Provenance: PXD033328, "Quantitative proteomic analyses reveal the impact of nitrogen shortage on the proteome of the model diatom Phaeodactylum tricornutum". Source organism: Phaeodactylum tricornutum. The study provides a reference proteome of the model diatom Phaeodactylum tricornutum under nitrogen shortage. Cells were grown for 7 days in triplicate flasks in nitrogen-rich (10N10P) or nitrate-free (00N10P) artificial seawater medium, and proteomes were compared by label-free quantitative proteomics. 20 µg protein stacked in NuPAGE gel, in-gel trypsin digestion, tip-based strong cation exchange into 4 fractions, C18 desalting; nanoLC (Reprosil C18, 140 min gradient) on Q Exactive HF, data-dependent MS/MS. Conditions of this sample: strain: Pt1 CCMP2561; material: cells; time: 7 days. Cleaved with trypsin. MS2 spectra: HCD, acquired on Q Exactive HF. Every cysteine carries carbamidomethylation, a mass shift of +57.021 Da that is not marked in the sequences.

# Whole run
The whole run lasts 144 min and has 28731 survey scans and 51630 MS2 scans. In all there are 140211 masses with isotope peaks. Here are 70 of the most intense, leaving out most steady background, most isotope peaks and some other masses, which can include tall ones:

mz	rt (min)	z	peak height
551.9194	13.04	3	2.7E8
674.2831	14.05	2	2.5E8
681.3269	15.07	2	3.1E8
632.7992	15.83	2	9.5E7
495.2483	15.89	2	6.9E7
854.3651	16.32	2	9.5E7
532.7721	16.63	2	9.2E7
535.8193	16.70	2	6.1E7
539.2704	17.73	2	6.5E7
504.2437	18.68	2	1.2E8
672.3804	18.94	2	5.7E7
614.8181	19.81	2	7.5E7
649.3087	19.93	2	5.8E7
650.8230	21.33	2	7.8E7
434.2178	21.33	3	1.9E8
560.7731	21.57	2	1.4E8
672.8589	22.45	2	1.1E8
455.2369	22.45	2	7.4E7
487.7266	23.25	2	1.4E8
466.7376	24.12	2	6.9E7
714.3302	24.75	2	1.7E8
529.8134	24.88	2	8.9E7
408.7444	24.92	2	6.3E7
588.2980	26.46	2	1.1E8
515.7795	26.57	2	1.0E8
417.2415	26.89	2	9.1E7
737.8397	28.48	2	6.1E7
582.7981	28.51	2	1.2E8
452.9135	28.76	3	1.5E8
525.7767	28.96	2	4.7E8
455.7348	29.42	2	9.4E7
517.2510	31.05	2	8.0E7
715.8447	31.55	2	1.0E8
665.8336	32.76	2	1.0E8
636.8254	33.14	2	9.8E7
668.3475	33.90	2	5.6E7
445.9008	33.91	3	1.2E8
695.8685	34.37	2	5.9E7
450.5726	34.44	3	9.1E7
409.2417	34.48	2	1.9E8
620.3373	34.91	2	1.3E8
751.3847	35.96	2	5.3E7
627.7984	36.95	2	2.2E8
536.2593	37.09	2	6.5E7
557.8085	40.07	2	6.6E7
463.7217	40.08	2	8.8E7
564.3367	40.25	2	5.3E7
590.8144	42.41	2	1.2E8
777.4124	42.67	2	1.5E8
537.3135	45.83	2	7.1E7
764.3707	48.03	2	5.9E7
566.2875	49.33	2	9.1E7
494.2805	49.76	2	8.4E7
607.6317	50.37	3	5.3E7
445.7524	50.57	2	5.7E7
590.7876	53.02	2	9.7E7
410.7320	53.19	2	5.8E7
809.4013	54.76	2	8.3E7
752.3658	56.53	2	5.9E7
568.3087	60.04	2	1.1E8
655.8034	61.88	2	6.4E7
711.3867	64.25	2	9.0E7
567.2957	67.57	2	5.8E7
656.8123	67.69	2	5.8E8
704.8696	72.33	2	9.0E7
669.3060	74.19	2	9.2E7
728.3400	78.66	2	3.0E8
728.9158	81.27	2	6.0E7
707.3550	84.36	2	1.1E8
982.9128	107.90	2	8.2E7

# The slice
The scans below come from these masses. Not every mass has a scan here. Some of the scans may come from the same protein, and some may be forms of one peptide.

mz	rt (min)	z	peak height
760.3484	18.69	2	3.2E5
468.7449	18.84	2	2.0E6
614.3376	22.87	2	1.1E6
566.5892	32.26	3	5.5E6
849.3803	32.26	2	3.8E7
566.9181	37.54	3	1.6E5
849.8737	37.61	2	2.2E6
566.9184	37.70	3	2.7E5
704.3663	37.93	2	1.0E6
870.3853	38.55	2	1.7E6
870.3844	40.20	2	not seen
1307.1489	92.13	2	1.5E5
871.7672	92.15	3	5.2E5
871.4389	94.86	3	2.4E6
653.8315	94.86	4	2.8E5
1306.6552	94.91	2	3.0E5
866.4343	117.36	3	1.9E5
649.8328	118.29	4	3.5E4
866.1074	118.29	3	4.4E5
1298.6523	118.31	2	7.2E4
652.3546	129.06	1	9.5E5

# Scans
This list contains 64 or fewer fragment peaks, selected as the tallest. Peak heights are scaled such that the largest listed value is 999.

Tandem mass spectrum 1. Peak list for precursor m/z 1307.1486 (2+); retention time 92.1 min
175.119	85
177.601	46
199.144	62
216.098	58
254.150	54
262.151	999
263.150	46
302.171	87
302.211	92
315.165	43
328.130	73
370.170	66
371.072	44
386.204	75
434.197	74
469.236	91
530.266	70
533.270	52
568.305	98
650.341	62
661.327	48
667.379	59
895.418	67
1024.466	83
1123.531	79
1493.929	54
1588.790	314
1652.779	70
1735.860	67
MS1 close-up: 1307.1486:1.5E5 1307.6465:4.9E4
Assignment: VVNTATVEFPM[Oxidation]TALVEAYQVGN[Deamidated]SR - 90%
Source protein: Uncharacterized protein (PHATRDRAFT_45465, B7FXS8)
Marked peaks: y1 (175.119); b2 (199.144); int(NT) (216.098); y2 (262.151); int(VNT) (315.165); int(VNTA) (386.204); y4 (434.197); int(PM[Oxidation]TAL) (530.266); y5 (533.270); b6-H2O (568.305); y6 (661.327); b7-H2O (667.379); y8 (895.418); y9 (1024.466); y10 (1123.531); y15-CH4SO (1588.790); y15 (1652.779); y16-CH4SO (1735.860)

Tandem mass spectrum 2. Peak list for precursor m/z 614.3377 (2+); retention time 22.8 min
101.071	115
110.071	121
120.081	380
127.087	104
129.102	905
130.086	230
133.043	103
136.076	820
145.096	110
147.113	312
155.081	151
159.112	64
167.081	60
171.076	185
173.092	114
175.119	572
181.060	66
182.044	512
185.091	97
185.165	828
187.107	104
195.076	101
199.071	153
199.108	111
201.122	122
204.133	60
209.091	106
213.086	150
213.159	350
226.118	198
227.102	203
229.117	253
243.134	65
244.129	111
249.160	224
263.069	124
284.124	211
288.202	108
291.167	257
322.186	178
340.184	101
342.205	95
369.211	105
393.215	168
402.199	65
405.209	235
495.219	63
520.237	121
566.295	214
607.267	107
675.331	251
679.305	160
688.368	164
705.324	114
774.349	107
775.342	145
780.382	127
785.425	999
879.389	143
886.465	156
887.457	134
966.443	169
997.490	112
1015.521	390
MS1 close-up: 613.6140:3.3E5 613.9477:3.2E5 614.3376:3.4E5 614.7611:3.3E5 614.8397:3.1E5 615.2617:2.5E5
Assignment: VIETPGSGNVVR - 85%
Source protein: Uncharacterized protein (PHATRDRAFT_45465, B7FXS8)
Marked peaks: y1 (175.119); a2 (185.165); b2 (213.159); b3 (342.205); y8++ (393.215); y7 (688.368); y8 (785.425); y9 (886.465); y10-H2O (997.490); y10 (1015.521)

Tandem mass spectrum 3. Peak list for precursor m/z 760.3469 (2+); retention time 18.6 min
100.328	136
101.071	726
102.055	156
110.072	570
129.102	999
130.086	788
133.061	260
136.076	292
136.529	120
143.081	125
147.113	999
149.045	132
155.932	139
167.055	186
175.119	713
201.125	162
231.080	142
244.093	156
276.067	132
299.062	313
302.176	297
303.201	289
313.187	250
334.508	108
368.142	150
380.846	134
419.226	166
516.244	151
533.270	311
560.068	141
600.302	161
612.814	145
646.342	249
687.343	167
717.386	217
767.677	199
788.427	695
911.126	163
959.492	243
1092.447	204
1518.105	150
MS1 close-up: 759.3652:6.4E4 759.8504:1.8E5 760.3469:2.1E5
Assignment: DCQDNVAALNQGSK - 98%
Source protein: Long-chain acyl-CoA synthetase 2 (U5TRI0)
Marked peaks: imm(Q) (101.071); y1-H2O (129.102); y1-NH3 (130.086); y1 (147.113); b2 (276.067); y4 (419.226); y5-NH3 (516.244); y5 (533.270); y6 (646.342); y7 (717.386); y8 (788.427)

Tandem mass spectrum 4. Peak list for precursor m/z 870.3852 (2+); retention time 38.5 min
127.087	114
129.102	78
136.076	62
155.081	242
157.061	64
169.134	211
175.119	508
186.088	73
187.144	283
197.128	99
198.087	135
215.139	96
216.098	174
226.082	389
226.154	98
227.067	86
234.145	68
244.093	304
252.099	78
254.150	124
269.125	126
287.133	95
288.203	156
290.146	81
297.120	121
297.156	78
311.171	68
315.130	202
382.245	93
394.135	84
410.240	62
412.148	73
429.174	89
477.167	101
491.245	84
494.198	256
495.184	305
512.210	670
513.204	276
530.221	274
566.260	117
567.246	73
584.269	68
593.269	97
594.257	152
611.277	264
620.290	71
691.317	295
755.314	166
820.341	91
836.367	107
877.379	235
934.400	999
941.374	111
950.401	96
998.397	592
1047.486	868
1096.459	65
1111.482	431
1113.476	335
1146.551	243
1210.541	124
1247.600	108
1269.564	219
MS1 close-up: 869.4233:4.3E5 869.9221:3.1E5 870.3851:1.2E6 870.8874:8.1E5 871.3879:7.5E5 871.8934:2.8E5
Assignment: [Acetyl]-SNANTVIGGEGGGFM[Oxidation]DR - 85%
Source protein: Uncharacterized protein (PHATRDRAFT_45465, B7FXS8)
Marked peaks: y1 (175.119); int(NA) (186.088); a2 (216.098); b2-H2O (226.082); b2-NH3 (227.067); b2 (244.093); a3 (287.133); y2 (290.146); b3-H2O (297.120); b3 (315.130); b4-NH3 (412.148); b4 (429.174); b5-H2O (512.210); b5 (530.221); b6-H2O (611.277); y7-CH4SO (691.317); y7 (755.314); y9-CH4SO (877.379); y10-CH4SO (934.400); y9 (941.374); y10 (998.397); y11-CH4SO (1047.486); y11 (1111.482); y12-CH4SO (1146.551); y12 (1210.541); y13-CH4SO (1247.600)

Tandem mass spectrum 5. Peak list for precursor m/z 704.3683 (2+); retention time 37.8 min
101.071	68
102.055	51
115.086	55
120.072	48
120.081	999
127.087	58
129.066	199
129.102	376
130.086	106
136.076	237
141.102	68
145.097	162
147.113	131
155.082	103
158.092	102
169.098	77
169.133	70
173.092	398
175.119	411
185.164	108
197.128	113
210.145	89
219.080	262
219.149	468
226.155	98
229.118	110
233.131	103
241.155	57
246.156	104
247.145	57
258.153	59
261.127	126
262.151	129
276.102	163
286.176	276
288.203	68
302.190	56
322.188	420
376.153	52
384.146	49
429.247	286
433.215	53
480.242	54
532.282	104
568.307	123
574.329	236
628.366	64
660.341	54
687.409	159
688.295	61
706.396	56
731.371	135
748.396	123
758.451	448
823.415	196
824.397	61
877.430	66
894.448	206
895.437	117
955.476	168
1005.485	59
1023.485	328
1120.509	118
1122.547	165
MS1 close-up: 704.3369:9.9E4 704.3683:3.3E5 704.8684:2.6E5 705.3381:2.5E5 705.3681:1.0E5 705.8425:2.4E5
Assignment: TALVEAYQVGNSR - 99%
Source protein: Uncharacterized protein (PHATRDRAFT_45465, B7FXS8)
Marked peaks: imm(Q) (101.071); imm(E) (102.055); imm(Y) (136.076); a2 (145.097); b2-H2O (155.082); y1-NH3 (158.092); b2 (173.092); y1 (175.119); y2 (262.151); b3 (286.176); y4 (433.215); y5 (532.282); y6 (660.341); b7 (748.396); y7 (823.415); y8 (894.448); y9-H2O (1005.485); y9 (1023.485); y10 (1122.547)

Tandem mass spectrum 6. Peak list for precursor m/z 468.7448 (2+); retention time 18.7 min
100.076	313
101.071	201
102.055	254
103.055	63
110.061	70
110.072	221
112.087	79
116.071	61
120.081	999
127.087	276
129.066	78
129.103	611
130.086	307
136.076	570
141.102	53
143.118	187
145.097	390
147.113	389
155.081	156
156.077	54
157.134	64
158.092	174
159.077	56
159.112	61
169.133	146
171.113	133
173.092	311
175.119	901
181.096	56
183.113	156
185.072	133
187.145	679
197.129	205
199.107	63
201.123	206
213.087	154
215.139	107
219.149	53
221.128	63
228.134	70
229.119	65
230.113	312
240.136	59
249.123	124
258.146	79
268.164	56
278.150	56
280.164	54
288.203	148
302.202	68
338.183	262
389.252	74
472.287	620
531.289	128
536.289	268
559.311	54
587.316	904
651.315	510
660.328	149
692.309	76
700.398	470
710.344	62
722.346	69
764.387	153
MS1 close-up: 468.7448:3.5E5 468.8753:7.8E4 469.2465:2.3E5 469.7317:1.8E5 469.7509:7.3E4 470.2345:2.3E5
Assignment: TLGEPTYR - 50%
Source protein: Uncharacterized protein (PHATRDRAFT_35741, B7FZ48), if the peptide is right
Marked peaks: imm(E) (102.055); imm(R-NH3) (112.087); imm(Y) (136.076); y1-NH3 (158.092); y1 (175.119); a2 (187.145); b2-H2O (197.129); b2 (215.139); y2 (338.183); y4 (536.289); y6 (722.346)

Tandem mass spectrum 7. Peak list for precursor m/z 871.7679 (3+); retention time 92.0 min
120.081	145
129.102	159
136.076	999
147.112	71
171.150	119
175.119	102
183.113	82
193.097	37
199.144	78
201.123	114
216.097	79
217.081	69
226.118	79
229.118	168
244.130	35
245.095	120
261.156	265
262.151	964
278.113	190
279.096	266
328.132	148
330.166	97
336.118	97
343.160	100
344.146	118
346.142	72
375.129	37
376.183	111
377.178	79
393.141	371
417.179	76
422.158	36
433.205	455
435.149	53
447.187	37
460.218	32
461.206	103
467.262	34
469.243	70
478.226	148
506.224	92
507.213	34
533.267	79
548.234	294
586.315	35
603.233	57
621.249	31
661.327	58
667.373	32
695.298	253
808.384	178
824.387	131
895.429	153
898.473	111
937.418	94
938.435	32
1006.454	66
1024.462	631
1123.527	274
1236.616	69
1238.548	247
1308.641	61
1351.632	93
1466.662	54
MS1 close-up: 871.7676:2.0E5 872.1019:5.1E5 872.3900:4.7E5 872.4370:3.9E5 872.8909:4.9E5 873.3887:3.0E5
The same neutral mass as scan 1, at another charge and at about the same time. Recurring here: scan 1's b2, y1, y2, y5, y6, y8, y9 and y10.
Assignment: VVNTATVEFPM[Oxidation]TALVEAYQVGN[Deamidated]SR - 99%
Source protein: Uncharacterized protein (PHATRDRAFT_45465, B7FXS8)
Marked peaks: imm(F) (120.081); imm(Y) (136.076); a2 (171.150); y1 (175.119); int(TV-H2O) (183.113); b2 (199.144); int(TV) (201.123); int(NT) (216.097); int(VE) (229.118); int(PM[Oxidation]) (245.095); y2 (262.151); int(PM[Oxidation]T-H2O) (328.132); int(TVE) (330.166); int(PM[Oxidation]T) (346.142); y3 (377.178); int(PM[Oxidation]TA) (417.179); b5-H2O (467.262); y5 (533.267); b6 (586.315); y6 (661.327); b7-H2O (667.373); y7 (824.387); y8 (895.429); y9-H2O (1006.454); y9 (1024.462); y10 (1123.527); y11 (1236.616)

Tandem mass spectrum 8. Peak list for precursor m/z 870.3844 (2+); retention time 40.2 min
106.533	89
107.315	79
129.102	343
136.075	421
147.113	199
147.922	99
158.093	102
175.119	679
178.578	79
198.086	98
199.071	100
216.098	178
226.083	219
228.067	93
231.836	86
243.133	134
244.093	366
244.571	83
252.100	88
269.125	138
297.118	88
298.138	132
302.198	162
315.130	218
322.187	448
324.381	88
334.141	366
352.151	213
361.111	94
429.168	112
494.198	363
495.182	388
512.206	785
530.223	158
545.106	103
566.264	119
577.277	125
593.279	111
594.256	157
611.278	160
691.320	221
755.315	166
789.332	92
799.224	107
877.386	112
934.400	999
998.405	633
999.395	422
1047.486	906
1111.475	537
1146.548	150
Same precursor as scan 4, but 2 min later. The peaks in common include scan 4's b2, b3, b4, b5, y1, y7, y10 and y11.
Assignment: [Acetyl]-SNANTVIGGEGGGFM[Oxidation]DR - 85%
Source protein: Uncharacterized protein (PHATRDRAFT_45465, B7FXS8)
Marked peaks: y1-NH3 (158.093); y1 (175.119); a2 (216.098); b2-H2O (226.083); b2 (244.093); b3-H2O (297.118); b3 (315.130); b4 (429.168); b5-H2O (512.206); b5 (530.223); y5-CH4SO (577.277); b6-H2O (611.278); y7-CH4SO (691.320); y7 (755.315); y10-CH4SO (934.400); y10 (998.405); y11-CH4SO (1047.486); y11 (1111.475); y12-CH4SO (1146.548)

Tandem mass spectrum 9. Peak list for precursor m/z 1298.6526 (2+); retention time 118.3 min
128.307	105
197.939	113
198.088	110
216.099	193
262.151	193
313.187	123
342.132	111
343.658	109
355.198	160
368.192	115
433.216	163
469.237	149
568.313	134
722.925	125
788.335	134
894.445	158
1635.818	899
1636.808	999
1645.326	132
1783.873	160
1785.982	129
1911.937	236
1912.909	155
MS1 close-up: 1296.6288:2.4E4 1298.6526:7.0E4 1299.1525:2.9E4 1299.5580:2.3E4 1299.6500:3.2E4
Relative to scan 5, this peptide measures about 1188.57 Da heavier. Recurring here: scan 5's y2, y4 and y8.
Assignment: VVNTATVEFPMTALVEAYQVGNSR - 90%
Source protein: Uncharacterized protein (PHATRDRAFT_45465, B7FXS8)
Marked peaks: y2 (262.151); b3 (313.187); y4 (433.216); b6-H2O (568.313); y8 (894.445); y15 (1635.818); y15 isotope (1636.808); y17 (1911.937)

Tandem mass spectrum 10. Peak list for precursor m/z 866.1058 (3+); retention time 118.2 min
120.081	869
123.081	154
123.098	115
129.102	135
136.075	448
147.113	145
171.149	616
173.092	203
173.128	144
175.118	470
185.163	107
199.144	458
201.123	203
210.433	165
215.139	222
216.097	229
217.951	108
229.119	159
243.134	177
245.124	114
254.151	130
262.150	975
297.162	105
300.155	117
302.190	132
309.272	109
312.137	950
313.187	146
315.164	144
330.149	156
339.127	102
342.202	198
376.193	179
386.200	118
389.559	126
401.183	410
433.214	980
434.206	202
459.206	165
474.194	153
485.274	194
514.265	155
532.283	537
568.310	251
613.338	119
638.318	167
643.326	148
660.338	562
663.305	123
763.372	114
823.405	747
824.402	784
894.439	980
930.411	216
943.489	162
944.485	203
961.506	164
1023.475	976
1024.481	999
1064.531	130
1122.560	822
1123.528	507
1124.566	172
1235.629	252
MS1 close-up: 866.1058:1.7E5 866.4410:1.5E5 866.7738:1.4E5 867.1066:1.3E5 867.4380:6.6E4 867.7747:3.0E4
Same neutral mass as scan 9, at another charge and at about the same time. Shared peaks include that scan's b3, y2, y4 and y8.
Assignment: VVNTATVEFPMTALVEAYQVGNSR - 99%
Source protein: Uncharacterized protein (PHATRDRAFT_45465, B7FXS8)
Marked peaks: imm(F) (120.081); imm(Y) (136.075); a2 (171.149); int(TA) (173.092); int(TV-CO) (173.128); y1 (175.118); b2 (199.144); int(TV) (201.123); int(NT) (216.097); int(VE) (229.119); y2-NH3 (245.124); y2 (262.150); int(VEA) (300.155); int(PMT-H2O) (312.137); b3 (313.187); int(VNT) (315.164); int(PMT) (330.149); int(LVE) (342.202); y3 (376.193); int(VNTA) (386.200); int(PMTA) (401.183); y4 (433.214); b5 (485.274); y5-H2O (514.265); y5 (532.283); b6-H2O (568.310); int(PMTALV) (613.338); y6 (660.338); y7 (823.405); y7 isotope (824.402); y8 (894.439); b9-H2O (943.489); b9 (961.506); y9 (1023.475); y9 isotope (1024.481); y10 (1122.560); y11 (1235.629)

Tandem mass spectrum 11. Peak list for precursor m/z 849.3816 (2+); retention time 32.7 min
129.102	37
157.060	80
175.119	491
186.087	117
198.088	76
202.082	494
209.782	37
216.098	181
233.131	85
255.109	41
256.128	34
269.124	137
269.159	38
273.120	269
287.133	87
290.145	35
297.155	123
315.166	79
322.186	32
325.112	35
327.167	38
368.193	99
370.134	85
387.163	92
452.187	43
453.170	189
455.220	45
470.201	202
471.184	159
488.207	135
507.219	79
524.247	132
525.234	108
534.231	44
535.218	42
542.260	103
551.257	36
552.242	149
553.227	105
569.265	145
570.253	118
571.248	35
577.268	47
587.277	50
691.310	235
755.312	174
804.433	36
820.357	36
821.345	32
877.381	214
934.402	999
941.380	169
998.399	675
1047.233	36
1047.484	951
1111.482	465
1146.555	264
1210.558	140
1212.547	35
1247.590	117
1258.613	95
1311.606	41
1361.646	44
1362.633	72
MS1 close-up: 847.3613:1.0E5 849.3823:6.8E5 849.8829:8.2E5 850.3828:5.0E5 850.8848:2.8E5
Compared with scan 8, the neutral mass is about 42.01 Da lighter. Shared peaks include scan 8's y1, y7, y10 and y11. Shifted by that mass: that scan's b2 to 202.082, b3 to 273.120, b4 to 387.163, b5 to 488.207.
Assignment: SNANTVIGGEGGGFM[Oxidation]DR - 99%
Source protein: Uncharacterized protein (PHATRDRAFT_45465, B7FXS8)
Marked peaks: y1 (175.119); int(NA) (186.087); int(NT-H2O) (198.088); b2 (202.082); int(NT) (216.098); b3-H2O (255.109); int(ANT-H2O) (269.124); b3 (273.120); int(ANT) (287.133); y2 (290.145); int(NTV-H2O) (297.155); int(NTV) (315.166); b4-NH3 (370.134); b4 (387.163); b5-H2O (470.201); b5 (488.207); b6-H2O (569.265); b6-NH3 (570.253); b6 (587.277); y7 (755.312); y8-CH4SO (820.357); y9-CH4SO (877.381); y10-CH4SO (934.402); y9 (941.380); y10 (998.399); y11-CH4SO (1047.484); y11 (1111.482); y12-CH4SO (1146.555); y12 (1210.558); y13 (1311.606); y14-CH4SO (1361.646)

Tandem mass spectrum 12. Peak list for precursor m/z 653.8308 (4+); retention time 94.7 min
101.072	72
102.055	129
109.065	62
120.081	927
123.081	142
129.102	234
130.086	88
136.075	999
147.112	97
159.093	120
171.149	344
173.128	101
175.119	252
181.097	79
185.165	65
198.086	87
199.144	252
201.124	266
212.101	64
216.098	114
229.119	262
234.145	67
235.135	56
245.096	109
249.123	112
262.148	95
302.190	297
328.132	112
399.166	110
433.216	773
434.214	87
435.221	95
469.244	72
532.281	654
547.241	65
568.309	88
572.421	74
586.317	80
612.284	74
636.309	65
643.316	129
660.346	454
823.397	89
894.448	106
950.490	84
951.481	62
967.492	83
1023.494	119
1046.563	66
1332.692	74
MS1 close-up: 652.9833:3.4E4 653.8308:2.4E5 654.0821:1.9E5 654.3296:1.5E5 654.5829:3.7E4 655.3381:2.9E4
Compared with scan 7, this peptide measures about 0.99 Da lighter. Shared peaks include that scan's b2, b6, y1 and y2. Moved by the same mass: scan 7's y5 to 532.281, y6 to 660.346, y7 to 823.397, y8 to 894.448, y9 to 1023.494.
Assignment: VVNTATVEFPM[Oxidation]TALVEAYQVGNSR - 90%
Source protein: Uncharacterized protein (PHATRDRAFT_45465, B7FXS8)
Marked peaks: imm(Q) (101.072); imm(E) (102.055); imm(F) (120.081); imm(Y) (136.075); a2 (171.149); int(TV-CO) (173.128); y1 (175.119); int(NT-H2O) (198.086); b2 (199.144); int(TV) (201.124); int(NT) (216.098); int(VE) (229.119); int(PM[Oxidation]) (245.096); y2 (262.148); y4 (433.216); y5 (532.281); b6-H2O (568.309); b6 (586.317); y6-NH3 (643.316); y6 (660.346); y7 (823.397); y8 (894.448); y9 (1023.494)

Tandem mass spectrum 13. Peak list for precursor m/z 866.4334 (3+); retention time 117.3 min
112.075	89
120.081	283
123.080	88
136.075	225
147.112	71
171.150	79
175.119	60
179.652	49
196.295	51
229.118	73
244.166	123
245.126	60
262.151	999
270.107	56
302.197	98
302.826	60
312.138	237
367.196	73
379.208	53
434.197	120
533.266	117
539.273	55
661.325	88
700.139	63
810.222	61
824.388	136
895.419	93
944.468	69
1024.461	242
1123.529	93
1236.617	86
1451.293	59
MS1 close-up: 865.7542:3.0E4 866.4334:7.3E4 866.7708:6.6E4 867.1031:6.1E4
Relative to scan 10, the neutral mass is about 0.98 Da heavier. Recurring here: scan 10's y1 and y2. Moved by the same mass: scan 10's y4 to 434.197, y5 to 533.266, y6 to 661.325, y7 to 824.388, y8 to 895.419.
Assignment: VVNTATVEFPMTALVEAYQVGN[Deamidated]SR - 90%
Source protein: Uncharacterized protein (PHATRDRAFT_45465, B7FXS8)
Marked peaks: imm(F) (120.081); imm(Y) (136.075); a2 (171.150); y1 (175.119); int(VE) (229.118); y2-NH3 (245.126); y2 (262.151); y4 (434.197); y5 (533.266); y6 (661.325); y7 (824.388); y8 (895.419); b9-NH3 (944.468); y9 (1024.461); y10 (1123.529); y11 (1236.617)

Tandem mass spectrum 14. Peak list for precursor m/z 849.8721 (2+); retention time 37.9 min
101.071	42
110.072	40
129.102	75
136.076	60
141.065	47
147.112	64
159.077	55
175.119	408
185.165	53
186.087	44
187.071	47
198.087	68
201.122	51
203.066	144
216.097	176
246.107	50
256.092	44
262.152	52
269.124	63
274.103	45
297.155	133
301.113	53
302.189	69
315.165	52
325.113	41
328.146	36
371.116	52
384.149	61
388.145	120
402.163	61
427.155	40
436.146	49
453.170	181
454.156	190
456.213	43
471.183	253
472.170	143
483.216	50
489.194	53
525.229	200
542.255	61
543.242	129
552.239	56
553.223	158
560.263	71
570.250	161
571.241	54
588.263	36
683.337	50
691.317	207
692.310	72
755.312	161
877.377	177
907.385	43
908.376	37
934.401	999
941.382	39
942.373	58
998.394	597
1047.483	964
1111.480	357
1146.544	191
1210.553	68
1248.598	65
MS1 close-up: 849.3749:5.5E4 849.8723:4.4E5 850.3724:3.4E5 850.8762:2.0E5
Against scan 11, the neutral mass is about 0.98 Da heavier. The peaks in common include scan 11's y1, y7, y9, y10, y11 and y12. Moved by the same mass: scan 11's b2 to 203.066, b3 to 274.103, b4 to 388.145, b5 to 489.194, b6 to 588.263.
Assignment: SN[Deamidated]ANTVIGGEGGGFM[Oxidation]DR - 98%
Source protein: Uncharacterized protein (PHATRDRAFT_45465, B7FXS8)
Marked peaks: y1 (175.119); b2 (203.066); a3 (246.107); b3-H2O (256.092); b3 (274.103); int(NTV-H2O) (297.155); int(N[Deamidated]AN) (301.113); int(NTV) (315.165); b4-NH3 (371.116); b4 (388.145); int(N[Deamidated]ANT) (402.163); b5-H2O (471.183); b5-NH3 (472.170); b5 (489.194); a6 (560.263); b6-H2O (570.250); b6-NH3 (571.241); b6 (588.263); b7-H2O (683.337); y7-CH4SO (691.317); y7 (755.312); y9-CH4SO (877.377); y10-CH4SO (934.401); y9 (941.382); y10 (998.394); y11-CH4SO (1047.483); y11 (1111.480); y12-CH4SO (1146.544); y12 (1210.553)

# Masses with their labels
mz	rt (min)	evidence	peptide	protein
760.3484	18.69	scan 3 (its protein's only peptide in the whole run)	DCQDNVAALNQGSK	Long-chain acyl-CoA synthetase 2 (U5TRI0) (rests on one peptide)
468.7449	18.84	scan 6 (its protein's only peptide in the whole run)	TLGEPTYR (only a guess)	Uncharacterized protein (B7FZ48), if the peptide is right (rests on one peptide)
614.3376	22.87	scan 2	VIETPGSGNVVR	Uncharacterized protein (B7FXS8)
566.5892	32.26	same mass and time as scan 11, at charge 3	SNANTVIGGEGGGFM[Oxidation]DR	Uncharacterized protein (B7FXS8)
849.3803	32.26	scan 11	SNANTVIGGEGGGFM[Oxidation]DR	Uncharacterized protein (B7FXS8)
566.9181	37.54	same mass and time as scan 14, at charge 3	SN[Deamidated]ANTVIGGEGGGFM[Oxidation]DR	Uncharacterized protein (B7FXS8)
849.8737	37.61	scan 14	SN[Deamidated]ANTVIGGEGGGFM[Oxidation]DR	Uncharacterized protein (B7FXS8)
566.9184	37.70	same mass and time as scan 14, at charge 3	SN[Deamidated]ANTVIGGEGGGFM[Oxidation]DR	Uncharacterized protein (B7FXS8)
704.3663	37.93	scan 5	TALVEAYQVGNSR	Uncharacterized protein (B7FXS8)
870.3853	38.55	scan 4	[Acetyl]-SNANTVIGGEGGGFM[Oxidation]DR	Uncharacterized protein (B7FXS8)
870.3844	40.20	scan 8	[Acetyl]-SNANTVIGGEGGGFM[Oxidation]DR	Uncharacterized protein (B7FXS8)
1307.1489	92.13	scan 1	VVNTATVEFPM[Oxidation]TALVEAYQVGN[Deamidated]SR	Uncharacterized protein (B7FXS8)
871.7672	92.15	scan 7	VVNTATVEFPM[Oxidation]TALVEAYQVGN[Deamidated]SR	Uncharacterized protein (B7FXS8)
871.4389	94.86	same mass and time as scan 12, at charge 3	VVNTATVEFPM[Oxidation]TALVEAYQVGNSR	Uncharacterized protein (B7FXS8)
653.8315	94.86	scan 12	VVNTATVEFPM[Oxidation]TALVEAYQVGNSR	Uncharacterized protein (B7FXS8)
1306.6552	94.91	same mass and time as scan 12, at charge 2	VVNTATVEFPM[Oxidation]TALVEAYQVGNSR	Uncharacterized protein (B7FXS8)
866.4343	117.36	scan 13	VVNTATVEFPMTALVEAYQVGN[Deamidated]SR	Uncharacterized protein (B7FXS8)
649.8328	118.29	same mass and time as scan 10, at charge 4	VVNTATVEFPMTALVEAYQVGNSR	Uncharacterized protein (B7FXS8)
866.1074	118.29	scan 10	VVNTATVEFPMTALVEAYQVGNSR	Uncharacterized protein (B7FXS8)
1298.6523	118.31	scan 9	VVNTATVEFPMTALVEAYQVGNSR	Uncharacterized protein (B7FXS8)
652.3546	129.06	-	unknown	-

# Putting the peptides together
- Scans 1, 2, 4, 5, 7, 8, 9, 10, 11, 12, 13 and 14: 4 peptides of Uncharacterized protein (PHATRDRAFT_45465, B7FXS8). These scans cover residues 296-348 of its 350 residues.